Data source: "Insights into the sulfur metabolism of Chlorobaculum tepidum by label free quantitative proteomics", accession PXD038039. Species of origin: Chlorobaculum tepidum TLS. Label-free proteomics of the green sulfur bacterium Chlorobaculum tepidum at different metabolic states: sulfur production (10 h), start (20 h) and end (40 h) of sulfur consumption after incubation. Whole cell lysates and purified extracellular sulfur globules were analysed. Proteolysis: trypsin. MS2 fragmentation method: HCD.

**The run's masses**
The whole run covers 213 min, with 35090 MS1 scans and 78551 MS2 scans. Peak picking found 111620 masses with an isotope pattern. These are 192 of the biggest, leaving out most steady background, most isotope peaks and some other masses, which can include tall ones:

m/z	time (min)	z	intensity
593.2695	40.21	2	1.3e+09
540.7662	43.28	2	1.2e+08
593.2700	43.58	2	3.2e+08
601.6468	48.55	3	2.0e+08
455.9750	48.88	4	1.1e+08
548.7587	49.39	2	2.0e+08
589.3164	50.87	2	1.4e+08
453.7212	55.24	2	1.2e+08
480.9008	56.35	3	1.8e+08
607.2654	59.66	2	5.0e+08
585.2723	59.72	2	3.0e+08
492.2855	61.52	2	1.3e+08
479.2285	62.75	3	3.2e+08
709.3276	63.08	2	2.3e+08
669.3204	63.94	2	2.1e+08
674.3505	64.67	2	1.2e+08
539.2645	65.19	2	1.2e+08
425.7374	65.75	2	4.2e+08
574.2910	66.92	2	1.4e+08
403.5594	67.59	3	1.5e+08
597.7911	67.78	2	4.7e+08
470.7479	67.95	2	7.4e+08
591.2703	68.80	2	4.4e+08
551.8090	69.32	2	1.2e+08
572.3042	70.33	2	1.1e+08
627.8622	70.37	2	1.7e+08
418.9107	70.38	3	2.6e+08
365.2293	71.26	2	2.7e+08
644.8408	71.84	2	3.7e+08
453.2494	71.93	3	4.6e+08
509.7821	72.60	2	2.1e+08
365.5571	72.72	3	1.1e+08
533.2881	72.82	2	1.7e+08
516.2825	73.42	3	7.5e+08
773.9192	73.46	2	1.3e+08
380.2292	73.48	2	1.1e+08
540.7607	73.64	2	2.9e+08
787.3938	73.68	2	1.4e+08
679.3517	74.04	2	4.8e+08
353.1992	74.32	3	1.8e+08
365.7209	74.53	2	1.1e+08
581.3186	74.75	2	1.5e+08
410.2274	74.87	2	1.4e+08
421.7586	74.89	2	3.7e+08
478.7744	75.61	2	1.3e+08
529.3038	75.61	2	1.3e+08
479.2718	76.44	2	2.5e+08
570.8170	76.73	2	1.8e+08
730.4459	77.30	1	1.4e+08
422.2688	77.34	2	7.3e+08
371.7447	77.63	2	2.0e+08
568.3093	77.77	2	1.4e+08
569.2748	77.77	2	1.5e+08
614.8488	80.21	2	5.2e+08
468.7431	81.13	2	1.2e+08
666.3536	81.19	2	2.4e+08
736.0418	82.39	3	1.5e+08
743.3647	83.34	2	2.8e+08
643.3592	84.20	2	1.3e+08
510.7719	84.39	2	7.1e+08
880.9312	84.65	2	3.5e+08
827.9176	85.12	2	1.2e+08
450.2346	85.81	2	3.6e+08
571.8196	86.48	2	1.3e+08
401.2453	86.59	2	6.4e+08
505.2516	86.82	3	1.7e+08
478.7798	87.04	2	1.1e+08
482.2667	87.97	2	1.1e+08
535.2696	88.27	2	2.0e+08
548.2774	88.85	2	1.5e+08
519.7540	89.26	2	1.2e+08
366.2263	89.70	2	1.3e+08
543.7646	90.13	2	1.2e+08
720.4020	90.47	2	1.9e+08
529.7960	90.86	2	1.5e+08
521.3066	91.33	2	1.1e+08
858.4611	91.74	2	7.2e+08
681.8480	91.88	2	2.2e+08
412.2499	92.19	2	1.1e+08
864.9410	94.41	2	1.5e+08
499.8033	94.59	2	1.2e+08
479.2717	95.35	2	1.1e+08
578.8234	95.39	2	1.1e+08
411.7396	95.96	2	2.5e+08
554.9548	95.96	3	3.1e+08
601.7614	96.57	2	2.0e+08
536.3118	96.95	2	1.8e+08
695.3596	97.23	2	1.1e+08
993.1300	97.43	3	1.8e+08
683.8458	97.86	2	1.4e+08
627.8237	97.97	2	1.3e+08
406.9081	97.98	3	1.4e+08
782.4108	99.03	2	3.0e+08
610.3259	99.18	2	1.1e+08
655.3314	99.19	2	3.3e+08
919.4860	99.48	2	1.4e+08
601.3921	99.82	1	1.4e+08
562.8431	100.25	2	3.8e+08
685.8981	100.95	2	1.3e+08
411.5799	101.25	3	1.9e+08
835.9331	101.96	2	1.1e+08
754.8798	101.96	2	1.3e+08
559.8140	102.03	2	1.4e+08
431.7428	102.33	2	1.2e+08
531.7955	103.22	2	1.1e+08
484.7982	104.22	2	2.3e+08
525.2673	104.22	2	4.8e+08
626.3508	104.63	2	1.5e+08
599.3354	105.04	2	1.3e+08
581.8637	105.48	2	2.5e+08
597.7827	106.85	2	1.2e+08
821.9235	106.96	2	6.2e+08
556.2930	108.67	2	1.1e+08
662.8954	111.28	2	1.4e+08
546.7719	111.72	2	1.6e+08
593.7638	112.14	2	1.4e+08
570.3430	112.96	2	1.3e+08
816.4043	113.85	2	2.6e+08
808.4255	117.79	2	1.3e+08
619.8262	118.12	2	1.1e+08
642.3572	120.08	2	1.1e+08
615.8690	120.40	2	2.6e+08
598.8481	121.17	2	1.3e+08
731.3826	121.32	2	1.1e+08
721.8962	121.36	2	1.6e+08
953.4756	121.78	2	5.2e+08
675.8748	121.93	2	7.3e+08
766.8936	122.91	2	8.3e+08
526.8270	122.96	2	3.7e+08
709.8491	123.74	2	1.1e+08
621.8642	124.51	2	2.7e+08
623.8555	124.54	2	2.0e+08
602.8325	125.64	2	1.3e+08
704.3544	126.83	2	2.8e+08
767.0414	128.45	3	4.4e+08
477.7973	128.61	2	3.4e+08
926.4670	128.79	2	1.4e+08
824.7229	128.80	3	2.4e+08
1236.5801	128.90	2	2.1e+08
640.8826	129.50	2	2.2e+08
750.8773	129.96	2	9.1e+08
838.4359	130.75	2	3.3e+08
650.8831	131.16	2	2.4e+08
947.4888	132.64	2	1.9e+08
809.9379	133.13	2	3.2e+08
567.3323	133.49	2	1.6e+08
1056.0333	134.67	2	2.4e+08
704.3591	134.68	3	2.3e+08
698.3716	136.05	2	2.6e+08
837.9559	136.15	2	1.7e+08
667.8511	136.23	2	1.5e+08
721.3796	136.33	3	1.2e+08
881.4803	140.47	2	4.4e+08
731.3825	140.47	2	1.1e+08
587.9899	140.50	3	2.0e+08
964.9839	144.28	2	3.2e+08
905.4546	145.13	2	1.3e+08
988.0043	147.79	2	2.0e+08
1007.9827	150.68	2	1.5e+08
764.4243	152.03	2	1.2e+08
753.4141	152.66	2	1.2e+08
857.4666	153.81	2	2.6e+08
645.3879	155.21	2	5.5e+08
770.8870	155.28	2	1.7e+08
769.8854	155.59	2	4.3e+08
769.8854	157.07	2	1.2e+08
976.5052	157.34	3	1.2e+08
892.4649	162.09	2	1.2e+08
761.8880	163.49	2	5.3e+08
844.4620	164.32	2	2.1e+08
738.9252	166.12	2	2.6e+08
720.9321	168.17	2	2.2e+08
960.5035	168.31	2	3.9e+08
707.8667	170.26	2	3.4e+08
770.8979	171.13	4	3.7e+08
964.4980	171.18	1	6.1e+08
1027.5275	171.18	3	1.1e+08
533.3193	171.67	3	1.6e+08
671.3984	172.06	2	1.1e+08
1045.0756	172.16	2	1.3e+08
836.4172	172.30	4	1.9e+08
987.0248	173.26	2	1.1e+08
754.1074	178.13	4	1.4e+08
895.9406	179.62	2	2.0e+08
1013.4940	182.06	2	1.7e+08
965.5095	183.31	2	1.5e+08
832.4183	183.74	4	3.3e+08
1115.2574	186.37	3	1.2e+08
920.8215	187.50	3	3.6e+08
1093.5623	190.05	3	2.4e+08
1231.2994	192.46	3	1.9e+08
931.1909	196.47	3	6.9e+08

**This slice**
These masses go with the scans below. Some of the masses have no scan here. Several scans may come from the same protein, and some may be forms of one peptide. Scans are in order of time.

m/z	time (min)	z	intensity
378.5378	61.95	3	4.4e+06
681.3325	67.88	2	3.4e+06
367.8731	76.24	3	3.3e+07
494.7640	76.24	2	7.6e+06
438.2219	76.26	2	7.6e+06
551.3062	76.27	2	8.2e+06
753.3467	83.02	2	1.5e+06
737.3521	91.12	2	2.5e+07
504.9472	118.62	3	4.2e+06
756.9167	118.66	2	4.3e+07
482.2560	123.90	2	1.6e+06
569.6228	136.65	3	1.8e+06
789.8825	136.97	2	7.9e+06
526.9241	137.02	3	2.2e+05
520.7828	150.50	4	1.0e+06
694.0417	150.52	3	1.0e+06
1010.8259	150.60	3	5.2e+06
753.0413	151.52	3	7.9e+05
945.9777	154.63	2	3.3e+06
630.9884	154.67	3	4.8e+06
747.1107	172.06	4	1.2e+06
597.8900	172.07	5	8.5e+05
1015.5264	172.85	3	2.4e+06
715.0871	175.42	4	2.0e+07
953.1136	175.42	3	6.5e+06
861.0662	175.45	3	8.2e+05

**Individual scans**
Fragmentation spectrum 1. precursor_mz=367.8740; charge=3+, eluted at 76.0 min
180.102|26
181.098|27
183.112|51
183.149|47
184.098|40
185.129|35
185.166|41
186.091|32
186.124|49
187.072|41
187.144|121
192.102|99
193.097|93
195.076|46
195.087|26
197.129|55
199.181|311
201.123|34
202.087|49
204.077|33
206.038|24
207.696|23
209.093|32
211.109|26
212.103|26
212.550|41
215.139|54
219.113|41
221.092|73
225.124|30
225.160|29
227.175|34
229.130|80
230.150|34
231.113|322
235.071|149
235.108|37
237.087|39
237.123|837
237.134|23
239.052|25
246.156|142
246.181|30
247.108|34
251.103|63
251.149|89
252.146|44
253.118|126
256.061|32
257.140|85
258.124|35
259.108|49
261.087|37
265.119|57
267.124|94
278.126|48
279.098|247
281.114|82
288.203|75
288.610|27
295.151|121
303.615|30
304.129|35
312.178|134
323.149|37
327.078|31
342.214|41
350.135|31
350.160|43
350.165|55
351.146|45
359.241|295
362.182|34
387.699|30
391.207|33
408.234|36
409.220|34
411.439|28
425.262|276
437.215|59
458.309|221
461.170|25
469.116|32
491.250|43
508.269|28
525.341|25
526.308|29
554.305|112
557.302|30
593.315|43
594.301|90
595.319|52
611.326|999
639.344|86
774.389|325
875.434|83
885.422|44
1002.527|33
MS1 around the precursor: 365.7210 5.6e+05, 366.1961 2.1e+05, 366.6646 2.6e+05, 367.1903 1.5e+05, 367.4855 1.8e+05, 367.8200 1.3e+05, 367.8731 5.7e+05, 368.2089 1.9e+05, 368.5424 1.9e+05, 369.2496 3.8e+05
Peak labels: y2 +HR = 312.178; y3 +L = 425.262; y4 +E = 554.305; y5 +G = 611.326; y6 +Y = 774.389; y6^2 = 387.699; y7 +T = 875.434; b2 +IL = 227.175; y2-NH3 = 295.151; y3-NH3 = 408.234; y5-H2O = 593.315; y5-NH3 = 594.301; a2 = 199.181; int YGE = 350.135; int GELH = 437.215
Peptide: ILTYGELHR (confidence 99%)
Source protein: Acetyl-coenzyme A synthetase (acsA, Q8KBY0)

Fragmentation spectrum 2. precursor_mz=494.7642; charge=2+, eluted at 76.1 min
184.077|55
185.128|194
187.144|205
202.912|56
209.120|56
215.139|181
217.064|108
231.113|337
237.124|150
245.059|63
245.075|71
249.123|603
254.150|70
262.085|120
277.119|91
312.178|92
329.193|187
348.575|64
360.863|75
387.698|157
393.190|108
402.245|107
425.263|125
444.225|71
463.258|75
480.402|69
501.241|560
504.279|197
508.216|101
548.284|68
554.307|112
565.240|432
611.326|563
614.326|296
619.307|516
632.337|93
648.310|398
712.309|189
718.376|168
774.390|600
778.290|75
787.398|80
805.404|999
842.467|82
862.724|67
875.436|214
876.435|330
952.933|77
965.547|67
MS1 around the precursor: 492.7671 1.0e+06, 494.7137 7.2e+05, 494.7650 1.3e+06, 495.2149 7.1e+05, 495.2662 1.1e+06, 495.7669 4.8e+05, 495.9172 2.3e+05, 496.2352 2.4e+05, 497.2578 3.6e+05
Relative to scan 1, the neutral mass is about 113.09 Da lighter. The two peak together, so the shorter may have broken off the longer in the ion source. The peaks in common include scan 1's y2, y3, y4, y5, y6, y6^2 and y7.
Peak labels: y2 +HR = 312.178; y3 +L = 425.263; y4 +E = 554.307; y5 +G = 611.326; y6 +Y = 774.390; y6^2 = 387.698; y7 +T = 875.436; b2 +LT = 215.139; a2 = 187.144
Peptide: LTYGELHR (confidence 99%)
Source protein: Acetyl-coenzyme A synthetase (acsA, Q8KBY0)

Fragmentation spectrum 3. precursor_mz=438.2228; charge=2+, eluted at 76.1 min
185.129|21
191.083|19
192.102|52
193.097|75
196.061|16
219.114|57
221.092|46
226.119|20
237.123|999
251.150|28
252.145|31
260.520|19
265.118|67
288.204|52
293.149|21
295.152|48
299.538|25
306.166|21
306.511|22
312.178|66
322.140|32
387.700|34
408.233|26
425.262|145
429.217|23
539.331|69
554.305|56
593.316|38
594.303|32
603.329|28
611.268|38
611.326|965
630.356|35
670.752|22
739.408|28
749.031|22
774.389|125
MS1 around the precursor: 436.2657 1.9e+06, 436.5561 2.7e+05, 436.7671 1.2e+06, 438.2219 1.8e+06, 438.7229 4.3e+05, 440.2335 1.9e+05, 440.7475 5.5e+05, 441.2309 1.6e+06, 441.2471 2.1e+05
Against scan 2, this peptide measures about 113.08 Da lighter. The two peak together, so the shorter may have broken off the longer in the ion source. The peaks in common include that scan's y2, y3, y4, y5, y6 and y6^2.
Peak labels: y2 +HR = 312.178; y3 +L = 425.262; y4 +E = 554.305; y5 +G = 611.326; y5^2 = 306.166; y6 +Y = 774.389; y6^2 = 387.700; b2 +TY = 265.118; b3 +G = 322.140; y2-NH3 = 295.152; y3-NH3 = 408.233; y5-H2O = 593.316; y5-NH3 = 594.303; a2 = 237.123; precursor-H2O^2 = 429.217; int YG-CO = 193.097; int YG = 221.092; int LH = 251.150
Peptide: TYGELHR (confidence 99%)
Source protein: Acetyl-coenzyme A synthetase (acsA, Q8KBY0)

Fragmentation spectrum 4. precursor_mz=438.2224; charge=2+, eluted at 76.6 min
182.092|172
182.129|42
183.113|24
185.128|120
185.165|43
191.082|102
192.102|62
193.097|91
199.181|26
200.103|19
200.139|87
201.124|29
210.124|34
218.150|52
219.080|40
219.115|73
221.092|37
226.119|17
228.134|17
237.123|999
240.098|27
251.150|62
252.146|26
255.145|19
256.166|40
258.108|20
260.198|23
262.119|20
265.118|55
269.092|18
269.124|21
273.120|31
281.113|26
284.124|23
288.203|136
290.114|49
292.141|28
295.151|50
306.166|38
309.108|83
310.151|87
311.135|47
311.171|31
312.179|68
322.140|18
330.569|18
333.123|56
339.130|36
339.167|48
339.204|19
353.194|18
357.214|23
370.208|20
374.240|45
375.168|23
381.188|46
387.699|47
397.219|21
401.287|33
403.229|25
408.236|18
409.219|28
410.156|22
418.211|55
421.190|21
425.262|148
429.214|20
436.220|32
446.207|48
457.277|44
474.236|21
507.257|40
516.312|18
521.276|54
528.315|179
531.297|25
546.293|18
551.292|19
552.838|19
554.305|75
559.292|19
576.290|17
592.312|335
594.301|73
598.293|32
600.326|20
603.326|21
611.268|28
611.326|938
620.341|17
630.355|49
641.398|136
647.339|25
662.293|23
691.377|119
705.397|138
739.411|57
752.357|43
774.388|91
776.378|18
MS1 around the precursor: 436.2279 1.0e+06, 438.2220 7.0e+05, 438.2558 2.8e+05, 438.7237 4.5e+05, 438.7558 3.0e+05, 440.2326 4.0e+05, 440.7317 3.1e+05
The same precursor as scan 3. The peaks in common include that scan's b3, y2, y3, y4, y5, y5^2, y6 and y6^2.
Peak labels: y2 +HR = 312.179; y3 +L = 425.262; y4 +E = 554.305; y5 +G = 611.326; y5^2 = 306.166; y6 +Y = 774.388; y6^2 = 387.699; b2 +TY = 265.118; b3 +G = 322.140; y2-NH3 = 295.151; y3-NH3 = 408.236; y5-NH3 = 594.301; a2 = 237.123; precursor-H2O^2 = 429.214
Peptide: TYGELHR (confidence 95%)
Source protein: Acetyl-coenzyme A synthetase (acsA, Q8KBY0)

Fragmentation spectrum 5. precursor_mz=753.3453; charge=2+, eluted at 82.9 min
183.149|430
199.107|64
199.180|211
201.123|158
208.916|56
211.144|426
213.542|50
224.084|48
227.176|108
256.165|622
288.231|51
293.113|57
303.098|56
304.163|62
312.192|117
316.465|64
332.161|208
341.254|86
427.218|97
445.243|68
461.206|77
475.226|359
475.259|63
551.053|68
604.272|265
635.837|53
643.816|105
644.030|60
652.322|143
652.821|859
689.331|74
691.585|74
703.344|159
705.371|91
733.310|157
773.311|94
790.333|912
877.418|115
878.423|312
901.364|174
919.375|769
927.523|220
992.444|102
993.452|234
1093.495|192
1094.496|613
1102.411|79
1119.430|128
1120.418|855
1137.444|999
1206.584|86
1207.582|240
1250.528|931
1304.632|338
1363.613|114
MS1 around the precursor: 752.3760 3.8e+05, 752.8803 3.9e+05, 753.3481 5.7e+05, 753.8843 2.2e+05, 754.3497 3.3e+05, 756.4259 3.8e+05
Peak labels: y2 +ER = 304.163; y4 +GN = 475.226; y5 +E = 604.272; y6 +E = 733.310; y7 +G = 790.333; y8 +E = 919.375; y9 +W(+31.99) = 1137.444; y10 +I = 1250.528; y11 +I = 1363.613; b3 +AAI = 256.165; y7-NH3 = 773.311; y8-H2O = 901.364; y9-H2O = 1119.430; y9-NH3 = 1120.418; int II-CO = 199.180; int II = 227.176; int IW(+31.99) = 332.161; int IIW(+31.99) = 445.243; int IW(+31.99)E = 461.206
Peptide: AAIIW(+31.99)EGEEGNER (confidence 90%)
Source protein: Acetyl-coenzyme A synthetase (acsA, Q8KBY0)

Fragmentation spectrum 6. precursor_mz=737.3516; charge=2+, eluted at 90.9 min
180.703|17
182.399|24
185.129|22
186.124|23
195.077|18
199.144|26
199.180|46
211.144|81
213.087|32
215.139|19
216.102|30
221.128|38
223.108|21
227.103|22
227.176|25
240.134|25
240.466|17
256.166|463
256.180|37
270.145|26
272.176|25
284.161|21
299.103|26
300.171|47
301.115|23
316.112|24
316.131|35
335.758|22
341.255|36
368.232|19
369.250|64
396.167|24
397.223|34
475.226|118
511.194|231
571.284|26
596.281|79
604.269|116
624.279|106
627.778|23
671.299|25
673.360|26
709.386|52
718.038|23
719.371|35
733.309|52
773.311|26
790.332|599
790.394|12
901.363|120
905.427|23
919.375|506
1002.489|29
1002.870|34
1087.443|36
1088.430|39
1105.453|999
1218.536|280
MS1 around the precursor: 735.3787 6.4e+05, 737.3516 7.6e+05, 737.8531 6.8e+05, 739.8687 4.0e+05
Compared with scan 5, the neutral mass is about 31.99 Da lighter. The peaks in common include scan 5's b3, y4, y5, y6, y7 and y8. Moved by the same mass: that scan's y9 to 1105.453, y10 to 1218.536.
Peak labels: y4 = 475.226; y5 +E = 604.269; y6 +E = 733.309; y7 +G = 790.332; y8 +E = 919.375; y9 +W = 1105.453; y10 +I = 1218.536; b3 +AAI = 256.166; b4 +I = 369.250; y7-NH3 = 773.311; y8-H2O = 901.363; y9-H2O = 1087.443; y9-NH3 = 1088.430; a4 = 341.255; int AI = 185.129; int II-CO = 199.180; int II = 227.176; int IW-CO = 272.176; int IW = 300.171; int EGN = 301.115; int EGE = 316.112; int WE = 316.131
Peptide: AAIIWEGEEGNER (confidence 99%)
Source protein: Acetyl-coenzyme A synthetase (acsA, Q8KBY0)

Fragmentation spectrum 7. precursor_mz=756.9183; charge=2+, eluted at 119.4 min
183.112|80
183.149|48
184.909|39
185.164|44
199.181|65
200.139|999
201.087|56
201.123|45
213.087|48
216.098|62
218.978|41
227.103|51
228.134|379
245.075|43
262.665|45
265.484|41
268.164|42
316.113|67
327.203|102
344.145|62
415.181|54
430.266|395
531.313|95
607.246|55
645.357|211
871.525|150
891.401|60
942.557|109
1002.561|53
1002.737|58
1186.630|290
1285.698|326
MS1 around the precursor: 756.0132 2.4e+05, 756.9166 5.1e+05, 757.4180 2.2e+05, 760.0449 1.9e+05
Peak labels: y4 = 430.266; y5 +T = 531.313; y6 +N = 645.357; y8 +II = 871.525; y9 +A = 942.557; y11 +DE = 1186.630; y12 +V = 1285.698; b2 +NI = 228.134; b3 +V = 327.203; a2 = 200.139; int EA = 201.087; int NT = 216.098; int DE = 245.075; int DEA = 316.113; int VDE = 344.145; int VDEA = 415.181
Peptide: NIVDEAIINTPSVK (confidence 99%)
Source protein: Acetyl-coenzyme A synthetase (acsA, Q8KBY0)

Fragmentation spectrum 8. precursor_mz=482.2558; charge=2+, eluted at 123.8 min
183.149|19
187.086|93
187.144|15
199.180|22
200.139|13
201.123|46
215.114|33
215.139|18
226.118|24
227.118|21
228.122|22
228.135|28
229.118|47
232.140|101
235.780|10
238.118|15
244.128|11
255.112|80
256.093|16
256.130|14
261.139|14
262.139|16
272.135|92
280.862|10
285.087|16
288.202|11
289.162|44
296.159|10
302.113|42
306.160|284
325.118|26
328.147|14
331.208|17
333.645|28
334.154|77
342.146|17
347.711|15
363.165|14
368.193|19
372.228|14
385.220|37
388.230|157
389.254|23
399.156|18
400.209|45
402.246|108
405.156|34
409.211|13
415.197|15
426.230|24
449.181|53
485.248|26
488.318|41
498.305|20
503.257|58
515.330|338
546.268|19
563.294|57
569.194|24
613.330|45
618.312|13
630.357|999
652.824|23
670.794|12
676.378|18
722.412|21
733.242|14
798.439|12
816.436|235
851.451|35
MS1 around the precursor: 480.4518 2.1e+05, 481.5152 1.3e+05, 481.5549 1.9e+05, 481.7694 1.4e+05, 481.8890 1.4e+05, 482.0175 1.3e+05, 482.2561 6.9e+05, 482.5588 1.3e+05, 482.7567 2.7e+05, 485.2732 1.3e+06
Peak labels: y2 +NR = 289.162; y3 +I = 402.246; y4 +I = 515.330; y5 +D = 630.357; y6 +W = 816.436; b2 +FW = 334.154; b3 +D = 449.181; y2-NH3 = 272.135; y3-NH3 = 385.220; y4-NH3 = 498.305; y5-NH3 = 613.330; y6-NH3^2 = 400.209; a2 = 306.160; int IN-CO = 200.139; int DI-CO = 201.123; int IN = 228.135; int DI = 229.118; int WD = 302.113; int WDI = 415.197
Peptide: FWDIINR (confidence 99%)
Source protein: Acetyl-coenzyme A synthetase (acsA, Q8KBY0)

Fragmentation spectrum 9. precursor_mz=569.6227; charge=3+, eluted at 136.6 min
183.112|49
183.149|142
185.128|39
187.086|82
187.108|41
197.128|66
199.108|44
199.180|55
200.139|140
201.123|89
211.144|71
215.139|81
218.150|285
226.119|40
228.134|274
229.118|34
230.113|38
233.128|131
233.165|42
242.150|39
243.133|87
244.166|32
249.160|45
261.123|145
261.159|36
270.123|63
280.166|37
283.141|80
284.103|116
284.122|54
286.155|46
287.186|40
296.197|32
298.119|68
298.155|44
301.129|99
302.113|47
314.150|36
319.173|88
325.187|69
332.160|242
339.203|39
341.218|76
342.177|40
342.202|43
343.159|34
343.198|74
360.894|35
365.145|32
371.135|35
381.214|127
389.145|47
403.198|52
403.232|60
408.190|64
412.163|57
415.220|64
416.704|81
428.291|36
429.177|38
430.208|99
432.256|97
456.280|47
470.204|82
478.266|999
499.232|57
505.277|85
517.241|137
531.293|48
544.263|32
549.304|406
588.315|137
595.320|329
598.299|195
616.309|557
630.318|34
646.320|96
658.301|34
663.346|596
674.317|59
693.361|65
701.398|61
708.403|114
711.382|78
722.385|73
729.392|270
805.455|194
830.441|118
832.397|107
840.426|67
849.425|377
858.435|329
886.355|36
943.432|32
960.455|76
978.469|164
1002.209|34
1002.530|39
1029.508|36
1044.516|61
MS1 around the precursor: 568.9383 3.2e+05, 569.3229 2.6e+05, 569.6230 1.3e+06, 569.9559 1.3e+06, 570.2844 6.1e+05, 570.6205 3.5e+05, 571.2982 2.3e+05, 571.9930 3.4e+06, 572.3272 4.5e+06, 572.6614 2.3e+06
Peak labels: y2 +AK = 218.150; y3 +Y = 381.214; y4 +P = 478.266; y5 +A = 549.304; y6 +N = 663.346; y7 +W = 849.425; y8 +E = 978.469; b3 +KWD = 430.208; b4 +S = 517.241; b5 +V = 616.309; b6 +L = 729.392; b7 +E = 858.435; b8 +W = 1044.516; y2-H2O = 200.139; y2-NH3 = 201.123; y6-NH3 = 646.320; y7-NH3 = 832.397; y7-NH3^2 = 416.704; y8-H2O = 960.455; b2-NH3 = 298.155; b4-H2O = 499.232; b5-H2O = 598.299; b6-H2O = 711.382; b7-H2O = 840.426; a2 = 287.186; a5 = 588.315; a6 = 701.398; a7 = 830.441; int SV = 187.108; int LE-CO = 215.139; int PY-CO = 233.128; int LE = 243.133; int PY = 261.123; int NAP = 283.141; int WN = 301.129; int WD = 302.113; int APY = 332.160; int VLE = 342.202; int WDS-H2O = 371.135; int WDS = 389.145; int APYA = 403.198; int DSVL = 415.220
Peptide: KWDSVLEWNAPYAK (confidence 99%)
Source protein: Acetyl-coenzyme A synthetase (acsA, Q8KBY0)

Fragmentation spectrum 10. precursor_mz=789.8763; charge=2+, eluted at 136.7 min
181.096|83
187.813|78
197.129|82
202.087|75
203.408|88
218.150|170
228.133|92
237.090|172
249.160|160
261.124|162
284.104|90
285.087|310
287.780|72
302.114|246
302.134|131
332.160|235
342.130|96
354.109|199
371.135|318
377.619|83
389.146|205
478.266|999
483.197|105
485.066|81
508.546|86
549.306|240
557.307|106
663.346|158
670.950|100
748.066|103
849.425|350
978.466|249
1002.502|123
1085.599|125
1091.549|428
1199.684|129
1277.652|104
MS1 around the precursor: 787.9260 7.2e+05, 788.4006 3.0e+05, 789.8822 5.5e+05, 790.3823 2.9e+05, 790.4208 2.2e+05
Against scan 9, the neutral mass is about 128.11 Da lighter. The peaks in common include that scan's y2, y4, y5, y6, y7 and y8.
Peak labels: y2 +AK = 218.150; y4 +PY = 478.266; y5 +A = 549.306; y6 +N = 663.346; y7 +W = 849.425; y8 +E = 978.466; y9 +L = 1091.549; y11 +SV = 1277.652; b2 +WD = 302.114; b3 +S = 389.146; b2-H2O = 284.104; b3-H2O = 371.135; int PY = 261.124; int DSV = 302.134; int APY = 332.160
Peptide: WDSVLEWNAPYAK (confidence 90%)
Source protein: Acetyl-coenzyme A synthetase (acsA, Q8KBY0)

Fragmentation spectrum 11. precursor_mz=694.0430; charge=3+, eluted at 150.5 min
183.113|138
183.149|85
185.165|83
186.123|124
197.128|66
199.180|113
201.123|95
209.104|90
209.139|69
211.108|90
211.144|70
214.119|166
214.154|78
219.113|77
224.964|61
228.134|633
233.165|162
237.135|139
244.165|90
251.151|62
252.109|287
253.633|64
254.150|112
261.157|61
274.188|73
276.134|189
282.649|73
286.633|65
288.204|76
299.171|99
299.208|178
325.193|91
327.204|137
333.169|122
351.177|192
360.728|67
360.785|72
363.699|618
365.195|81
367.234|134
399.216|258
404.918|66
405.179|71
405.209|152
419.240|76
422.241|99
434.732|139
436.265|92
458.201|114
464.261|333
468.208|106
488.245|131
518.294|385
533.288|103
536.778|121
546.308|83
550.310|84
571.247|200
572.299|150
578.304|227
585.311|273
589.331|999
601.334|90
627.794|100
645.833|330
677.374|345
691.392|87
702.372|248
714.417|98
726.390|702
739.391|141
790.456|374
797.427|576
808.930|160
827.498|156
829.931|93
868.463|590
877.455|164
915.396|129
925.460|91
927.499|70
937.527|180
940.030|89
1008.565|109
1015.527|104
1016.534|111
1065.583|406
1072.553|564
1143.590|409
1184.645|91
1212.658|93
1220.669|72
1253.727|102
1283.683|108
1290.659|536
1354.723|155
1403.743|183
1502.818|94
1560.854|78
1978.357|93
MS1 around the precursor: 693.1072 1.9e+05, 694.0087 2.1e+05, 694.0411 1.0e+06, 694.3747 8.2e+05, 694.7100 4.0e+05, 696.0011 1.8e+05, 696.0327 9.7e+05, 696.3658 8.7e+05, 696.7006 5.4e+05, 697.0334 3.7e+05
Peak labels: y3 +TER = 405.209; y4 +I = 518.294; y5 +A = 589.331; y6 +H = 726.390; y6^2 = 363.699; y7 +A = 797.427; y7^2 = 399.216; y8 +A = 868.463; y8^2 = 434.732; y9 +F = 1015.527; y10 +G = 1072.553; y10^2 = 536.778; y11 +A = 1143.590; y11^2 = 572.299; y12 +F = 1290.659; y12^2 = 645.833; y13 +I = 1403.743; y13^2 = 702.372; y14 +V = 1502.818; y15^2 +N = 808.930; y16^2 +H = 877.455; b3 +VGA = 228.134; b4 +V = 327.204; b5 +H = 464.261; b6 +N = 578.304; b7 +V = 677.374; b8 +I = 790.456; b9 +F = 937.527; b10 +A = 1008.565; b11 +G = 1065.583; b12 +F = 1212.658; b13 +A = 1283.683; b14 +A = 1354.723; a4 = 299.208; a5 = 436.265; a6 = 550.310; int NV-CO = 186.123; int AH = 209.104; int VH-CO = 209.139; int NV = 214.119; int FA = 219.113; int VH = 237.135; int HN = 252.109; int FAG = 276.134; int VHN = 351.177; int GAVH = 365.195; y9 13C = 1016.534
Peptide: VGAVHNVIFAGFAAHAITER (confidence 99%)
Source protein: Acetyl-coenzyme A synthetase (acsA, Q8KBY0)

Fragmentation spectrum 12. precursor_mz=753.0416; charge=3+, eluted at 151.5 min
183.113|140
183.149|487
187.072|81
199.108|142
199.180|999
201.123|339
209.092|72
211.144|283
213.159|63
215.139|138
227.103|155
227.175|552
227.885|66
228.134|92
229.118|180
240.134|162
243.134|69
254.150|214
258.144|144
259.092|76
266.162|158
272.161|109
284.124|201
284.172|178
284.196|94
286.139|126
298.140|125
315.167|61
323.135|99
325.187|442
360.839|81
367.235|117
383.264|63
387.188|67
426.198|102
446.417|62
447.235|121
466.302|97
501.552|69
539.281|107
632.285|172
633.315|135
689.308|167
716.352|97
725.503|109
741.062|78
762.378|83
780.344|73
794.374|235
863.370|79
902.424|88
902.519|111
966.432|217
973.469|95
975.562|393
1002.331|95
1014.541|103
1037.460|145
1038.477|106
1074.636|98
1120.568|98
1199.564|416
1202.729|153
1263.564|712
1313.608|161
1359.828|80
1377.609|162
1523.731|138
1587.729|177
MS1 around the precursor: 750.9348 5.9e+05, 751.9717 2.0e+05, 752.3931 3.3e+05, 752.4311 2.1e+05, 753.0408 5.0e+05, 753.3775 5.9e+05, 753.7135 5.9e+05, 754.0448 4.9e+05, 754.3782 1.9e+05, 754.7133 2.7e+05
Peak labels: y2 +HK = 284.172; y3 +Y = 447.235; y4 +W = 633.315; y5 +M(+15.99) = 780.344; y6 +W = 966.432; y7 +A = 1037.460; y9 +PE = 1263.564; y9^2 = 632.285; y10 +N = 1377.609; y10^2 = 689.308; y12 +PI = 1587.729; y12^2 = 794.374; b2 +LL = 227.175; b3 +G = 284.196; y2-H2O = 266.162; y5-CH4SO = 716.352; y7-CH4SO = 973.469; y9-CH4SO = 1199.564; y10-CH4SO = 1313.608; y12-CH4SO^2 = 762.378; b4-H2O = 367.235; b5-H2O = 466.302; a2 = 199.180; int GTV-H2O = 240.134; int LGT-H2O = 254.150; int GTV = 258.144; int LGT = 272.161; int GEP = 284.124; int VGE = 286.139; int PEA = 298.140; int GTVG = 315.167; int PIN = 325.187; int TVGE = 387.188
Peptide: LLGTVGEPINPEAWM(+15.99)WYHK (confidence 99%)
Source protein: Acetyl-coenzyme A synthetase (acsA, Q8KBY0)

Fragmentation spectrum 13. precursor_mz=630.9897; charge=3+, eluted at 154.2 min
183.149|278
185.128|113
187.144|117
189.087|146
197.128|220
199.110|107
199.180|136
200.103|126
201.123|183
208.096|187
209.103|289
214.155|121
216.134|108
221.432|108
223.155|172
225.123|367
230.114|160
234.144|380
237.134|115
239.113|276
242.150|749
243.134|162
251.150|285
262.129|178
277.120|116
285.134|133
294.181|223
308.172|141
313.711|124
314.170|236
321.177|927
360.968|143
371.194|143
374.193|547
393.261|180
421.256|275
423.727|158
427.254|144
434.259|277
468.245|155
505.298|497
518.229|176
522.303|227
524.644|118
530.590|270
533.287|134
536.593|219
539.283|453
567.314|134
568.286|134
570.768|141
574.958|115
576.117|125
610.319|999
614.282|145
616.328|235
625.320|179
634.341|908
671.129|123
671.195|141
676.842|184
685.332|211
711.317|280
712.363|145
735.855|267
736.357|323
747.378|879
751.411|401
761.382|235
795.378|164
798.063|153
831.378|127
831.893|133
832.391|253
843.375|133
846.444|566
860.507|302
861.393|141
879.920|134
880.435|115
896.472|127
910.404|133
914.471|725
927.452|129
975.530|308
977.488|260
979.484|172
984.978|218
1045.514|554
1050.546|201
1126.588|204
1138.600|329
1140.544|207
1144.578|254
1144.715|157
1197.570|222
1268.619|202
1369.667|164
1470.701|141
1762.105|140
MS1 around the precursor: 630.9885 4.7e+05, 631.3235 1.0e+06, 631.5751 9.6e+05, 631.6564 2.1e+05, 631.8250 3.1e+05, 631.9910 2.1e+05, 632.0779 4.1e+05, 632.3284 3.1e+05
Peak labels: y2 +FK = 294.181; y4 +SS = 468.245; y5 +A = 539.283; y6 +A = 610.319; y7 +H = 747.378; y7^2 = 374.193; y8 +V = 846.444; y8^2 = 423.727; y9 +M = 977.488; y10 +Y = 1140.544; y11 +G = 1197.570; y12 +A = 1268.619; y13 +T = 1369.667; y13^2 = 685.332; y14 +T = 1470.701; y14^2 = 735.855; y15^3 +H = 536.593; b4 = 421.256; b5 +T = 522.303; b8 +TAG = 751.411; b9 +Y = 914.471; b10 +M = 1045.514; b11 +V = 1144.578; b13^2 +HA = 676.842; b14^2 +A = 712.363; y15-H2O^2 = 795.378; a4 = 393.261; int TAG = 230.114; int VHA = 308.172; y14^2 13C = 736.357
Peptide: GILHTTAGYMVHAASSFK (confidence 99%)
Source protein: Acetyl-coenzyme A synthetase (acsA, Q8KBY0)
Further peaks fit a co-eluting peptide: LQLQAHFSDKSEYDLLEAISSK/4 at m/z 631.32, with y2 = 234.144; b2 = 242.150; y3 = 321.177; y4 = 434.259; y5 = 505.298; y6 = 634.341; y8 = 860.507; y9 = 975.530; y10 = 1138.600

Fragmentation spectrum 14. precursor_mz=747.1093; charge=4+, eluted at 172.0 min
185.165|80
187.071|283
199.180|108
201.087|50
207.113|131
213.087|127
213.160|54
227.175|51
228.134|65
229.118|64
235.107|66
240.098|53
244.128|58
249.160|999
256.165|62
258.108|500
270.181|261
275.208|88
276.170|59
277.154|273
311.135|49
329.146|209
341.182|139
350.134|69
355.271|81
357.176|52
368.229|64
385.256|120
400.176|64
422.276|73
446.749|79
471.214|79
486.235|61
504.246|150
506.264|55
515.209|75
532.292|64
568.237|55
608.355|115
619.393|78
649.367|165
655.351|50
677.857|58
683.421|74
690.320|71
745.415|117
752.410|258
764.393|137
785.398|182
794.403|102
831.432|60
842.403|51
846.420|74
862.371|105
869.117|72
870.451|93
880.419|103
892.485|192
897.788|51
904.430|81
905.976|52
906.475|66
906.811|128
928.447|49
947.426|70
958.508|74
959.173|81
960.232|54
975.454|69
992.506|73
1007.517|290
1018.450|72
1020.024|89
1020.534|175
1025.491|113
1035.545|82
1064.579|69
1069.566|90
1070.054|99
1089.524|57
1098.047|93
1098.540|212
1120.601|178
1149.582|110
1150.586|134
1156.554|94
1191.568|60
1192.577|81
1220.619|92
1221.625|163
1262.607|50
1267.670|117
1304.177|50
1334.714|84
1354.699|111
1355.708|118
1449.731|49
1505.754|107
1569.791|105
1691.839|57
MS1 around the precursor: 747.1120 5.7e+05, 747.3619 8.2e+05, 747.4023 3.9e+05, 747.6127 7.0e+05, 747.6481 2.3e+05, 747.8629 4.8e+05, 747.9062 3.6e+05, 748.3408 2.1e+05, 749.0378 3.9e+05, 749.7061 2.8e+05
Peak labels: y2 +KK = 275.208; y3 +F = 422.276; y4 +W = 608.355; y5 +H = 745.415; y6 +F = 892.485; y6^2 = 446.749; y7 +Q = 1020.534; y8 +E = 1149.582; y9 +A = 1220.619; y12 +GDL = 1505.754; y13 +W = 1691.839; y13^2 = 846.420; y17^2 = 1098.047; b2 +LY = 277.154; y17-NH3^2 = 1089.524; a2 = 249.160; int ADA = 258.108; int AEQ-H2O = 311.135; int AEQ = 329.146; int PDK = 341.182; int YAD = 350.134; int GDLA = 357.176; int FHW = 471.214; int PDKY = 504.246; int PDKYW = 690.320; y17^2 13C = 1098.540; y8 13C = 1150.586
Peptide: LYADAAADPDKYWGDLAEQFHWFKK (confidence 99%)
Source protein: Acetyl-coenzyme A synthetase (acsA, Q8KBY0)

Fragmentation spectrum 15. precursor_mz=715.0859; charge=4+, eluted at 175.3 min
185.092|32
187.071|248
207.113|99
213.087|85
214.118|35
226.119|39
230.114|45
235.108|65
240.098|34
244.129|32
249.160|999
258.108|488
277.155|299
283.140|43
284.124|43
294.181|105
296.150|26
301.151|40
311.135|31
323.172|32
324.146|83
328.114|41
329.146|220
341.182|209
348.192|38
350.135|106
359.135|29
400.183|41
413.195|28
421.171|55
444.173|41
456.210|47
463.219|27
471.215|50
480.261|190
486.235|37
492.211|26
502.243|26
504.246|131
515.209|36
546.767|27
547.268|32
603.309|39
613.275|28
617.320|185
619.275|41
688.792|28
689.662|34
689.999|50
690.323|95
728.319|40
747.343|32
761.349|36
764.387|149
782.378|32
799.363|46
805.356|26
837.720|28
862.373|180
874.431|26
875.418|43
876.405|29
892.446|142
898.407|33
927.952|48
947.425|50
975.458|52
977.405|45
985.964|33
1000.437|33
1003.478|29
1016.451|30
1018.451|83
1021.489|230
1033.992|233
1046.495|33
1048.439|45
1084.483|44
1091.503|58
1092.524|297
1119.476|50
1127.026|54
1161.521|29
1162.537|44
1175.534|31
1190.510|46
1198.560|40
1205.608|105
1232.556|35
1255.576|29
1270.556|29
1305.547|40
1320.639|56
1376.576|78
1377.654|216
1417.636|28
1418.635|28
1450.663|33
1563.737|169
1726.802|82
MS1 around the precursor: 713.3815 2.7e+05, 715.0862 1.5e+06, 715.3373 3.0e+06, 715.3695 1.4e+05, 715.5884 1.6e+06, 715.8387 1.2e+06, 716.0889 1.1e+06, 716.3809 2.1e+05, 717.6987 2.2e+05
Relative to scan 14, this peptide measures about 128.09 Da lighter. The peaks in common include scan 14's b2. Moved by the same mass: scan 14's y3 to 294.181 (y2 here), y4 to 480.261 (y3 here), y5 to 617.320 (y4 here), y6 to 764.387 (y5 here), y7 to 892.446 (y6 here).
Peak labels: y2 +FK = 294.181; y3 +W = 480.261; y4 +H = 617.320; y5 +F = 764.387; y6 +Q = 892.446; y7 +E = 1021.489; y8 +A = 1092.524; y8^2 = 546.767; y9 +L = 1205.608; y9^2 = 603.309; y10 +D = 1320.639; y11 +G = 1377.654; y12 +W = 1563.737; y12^2 = 782.378; y13 +Y = 1726.802; y14^2 +K = 927.952; y16^2 +PD = 1033.992; y16^3 = 689.662; y17^2 +D = 1091.503; y18^2 +A = 1127.026; y19^2 +A = 1162.537; y21^2 +DA = 1255.576; b2 +LY = 277.155; b3 +A = 348.192; b4 +D = 463.219; y6-NH3 = 875.418; y7-H2O = 1003.478; y7-H2O^2 = 502.243; a2 = 249.160; int DP-CO = 185.092; int AD = 187.071; int YA-CO = 207.113; int DP = 213.087; int AAA = 214.118; int EQ-CO = 230.114; int YA = 235.108; int EQ-H2O = 240.098; int DK = 244.129; int EQ = 258.108; int ADP = 284.124; int HW-CO = 296.150; int AEQ-H2O = 311.135; int HW = 324.146; int DPD = 328.114; int AEQ = 329.146; int PDK = 341.182; int YAD = 350.135; int WGD = 359.135; int QFH = 413.195; int YADA = 421.171; int DPDK = 456.210; int FHW = 471.215; int PDKY = 504.246; int PDKYW = 690.323; int PDKYWG = 747.343; y8^2 13C = 547.268; y16^3 13C = 689.999
Peptide: LYADAAADPDKYWGDLAEQFHWFK (confidence 99%)
Source protein: Acetyl-coenzyme A synthetase (acsA, Q8KBY0)

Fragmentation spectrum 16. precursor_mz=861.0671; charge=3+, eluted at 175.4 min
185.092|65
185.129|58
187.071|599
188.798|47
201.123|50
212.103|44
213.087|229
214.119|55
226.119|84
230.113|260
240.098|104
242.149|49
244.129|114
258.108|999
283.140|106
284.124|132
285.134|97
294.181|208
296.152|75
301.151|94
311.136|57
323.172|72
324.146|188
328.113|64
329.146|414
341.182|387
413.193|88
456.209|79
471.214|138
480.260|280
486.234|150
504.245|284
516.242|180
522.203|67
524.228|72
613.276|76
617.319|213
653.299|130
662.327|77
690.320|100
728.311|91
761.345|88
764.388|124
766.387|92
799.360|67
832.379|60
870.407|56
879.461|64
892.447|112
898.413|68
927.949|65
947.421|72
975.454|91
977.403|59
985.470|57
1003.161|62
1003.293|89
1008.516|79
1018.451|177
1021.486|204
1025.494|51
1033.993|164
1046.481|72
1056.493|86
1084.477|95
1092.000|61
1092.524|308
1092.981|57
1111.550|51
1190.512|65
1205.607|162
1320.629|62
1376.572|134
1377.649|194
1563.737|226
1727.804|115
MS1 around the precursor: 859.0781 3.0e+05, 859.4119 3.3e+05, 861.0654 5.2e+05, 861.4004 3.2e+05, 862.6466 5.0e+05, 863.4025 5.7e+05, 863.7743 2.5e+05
Compared with scan 15, this peptide measures about 276.14 Da lighter. The two peak together, so the shorter may have broken off the longer in the ion source. Shared peaks include scan 15's y7, y8, y9, y10, y11, y12, y14^2 and y16^2.
Peak labels: y2 +FK = 294.181; y3 +W = 480.260; y4 +H = 617.319; y5 +F = 764.388; y6 +Q = 892.447; y7 +E = 1021.486; y8 +A = 1092.524; y9 +L = 1205.607; y10 +D = 1320.629; y11 +G = 1377.649; y12 +W = 1563.737; y14^2 +KY = 927.949; y15^2 +D = 985.470; y16^2 +P = 1033.993; b2 +AD = 187.071; b3 +A = 258.108; b4 +A = 329.146; b10 = 1018.451; b13 +WGD = 1376.572; b3-H2O = 240.098; b4-H2O = 311.136; a3 = 230.113; a4 = 301.151; int DP-CO = 185.092; int LA = 185.129; int DP = 213.087; int AAA = 214.119; int DK = 244.129; int ADP = 284.124; int FH = 285.134; int HW-CO = 296.152; int HW = 324.146; int DPD = 328.113; int PDK = 341.182; int QFH = 413.193; int DPDK = 456.209; int FHW = 471.214; int PDKY = 504.245; int PDKYW = 690.320
Peptide: ADAAADPDKYWGDLAEQFHWFK (confidence 99%)
Source protein: Acetyl-coenzyme A synthetase (acsA, Q8KBY0)

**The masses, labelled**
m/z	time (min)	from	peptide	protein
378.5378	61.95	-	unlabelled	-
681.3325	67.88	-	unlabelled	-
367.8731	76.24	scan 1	ILTYGELHR	acsA
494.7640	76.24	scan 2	LTYGELHR	acsA
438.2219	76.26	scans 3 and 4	TYGELHR	acsA
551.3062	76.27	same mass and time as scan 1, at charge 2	ILTYGELHR	acsA
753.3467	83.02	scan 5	AAIIW(+31.99)EGEEGNER	acsA
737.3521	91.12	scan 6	AAIIWEGEEGNER	acsA
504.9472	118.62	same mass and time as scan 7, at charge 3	NIVDEAIINTPSVK	acsA
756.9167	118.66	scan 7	NIVDEAIINTPSVK	acsA
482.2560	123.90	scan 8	FWDIINR	acsA
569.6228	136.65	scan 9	KWDSVLEWNAPYAK	acsA
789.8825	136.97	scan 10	WDSVLEWNAPYAK	acsA
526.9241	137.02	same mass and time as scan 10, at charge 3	WDSVLEWNAPYAK	acsA
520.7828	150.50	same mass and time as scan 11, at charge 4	VGAVHNVIFAGFAAHAITER	acsA
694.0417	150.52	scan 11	VGAVHNVIFAGFAAHAITER	acsA
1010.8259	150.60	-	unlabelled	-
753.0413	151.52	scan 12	LLGTVGEPINPEAWM(+15.99)WYHK	acsA
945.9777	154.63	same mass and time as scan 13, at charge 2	GILHTTAGYMVHAASSFK	acsA
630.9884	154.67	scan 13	GILHTTAGYMVHAASSFK	acsA
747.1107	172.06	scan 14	LYADAAADPDKYWGDLAEQFHWFKK	acsA
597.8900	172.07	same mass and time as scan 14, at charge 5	LYADAAADPDKYWGDLAEQFHWFKK	acsA
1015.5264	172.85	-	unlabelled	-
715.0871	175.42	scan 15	LYADAAADPDKYWGDLAEQFHWFK	acsA
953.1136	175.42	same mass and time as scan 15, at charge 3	LYADAAADPDKYWGDLAEQFHWFK	acsA
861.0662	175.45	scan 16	ADAAADPDKYWGDLAEQFHWFK	acsA

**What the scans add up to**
- Scans 1, 2, 3, 4, 5, 6, 7, 8, 9, 10, 11, 12, 13, 14, 15 and 16: 14 peptides of Acetyl-coenzyme A synthetase (acsA, Q8KBY0). These scans cover residues 45-82, 108-129, 169-188, 214-227, 285-302, 354-360 and 394-412 of its 659 residues.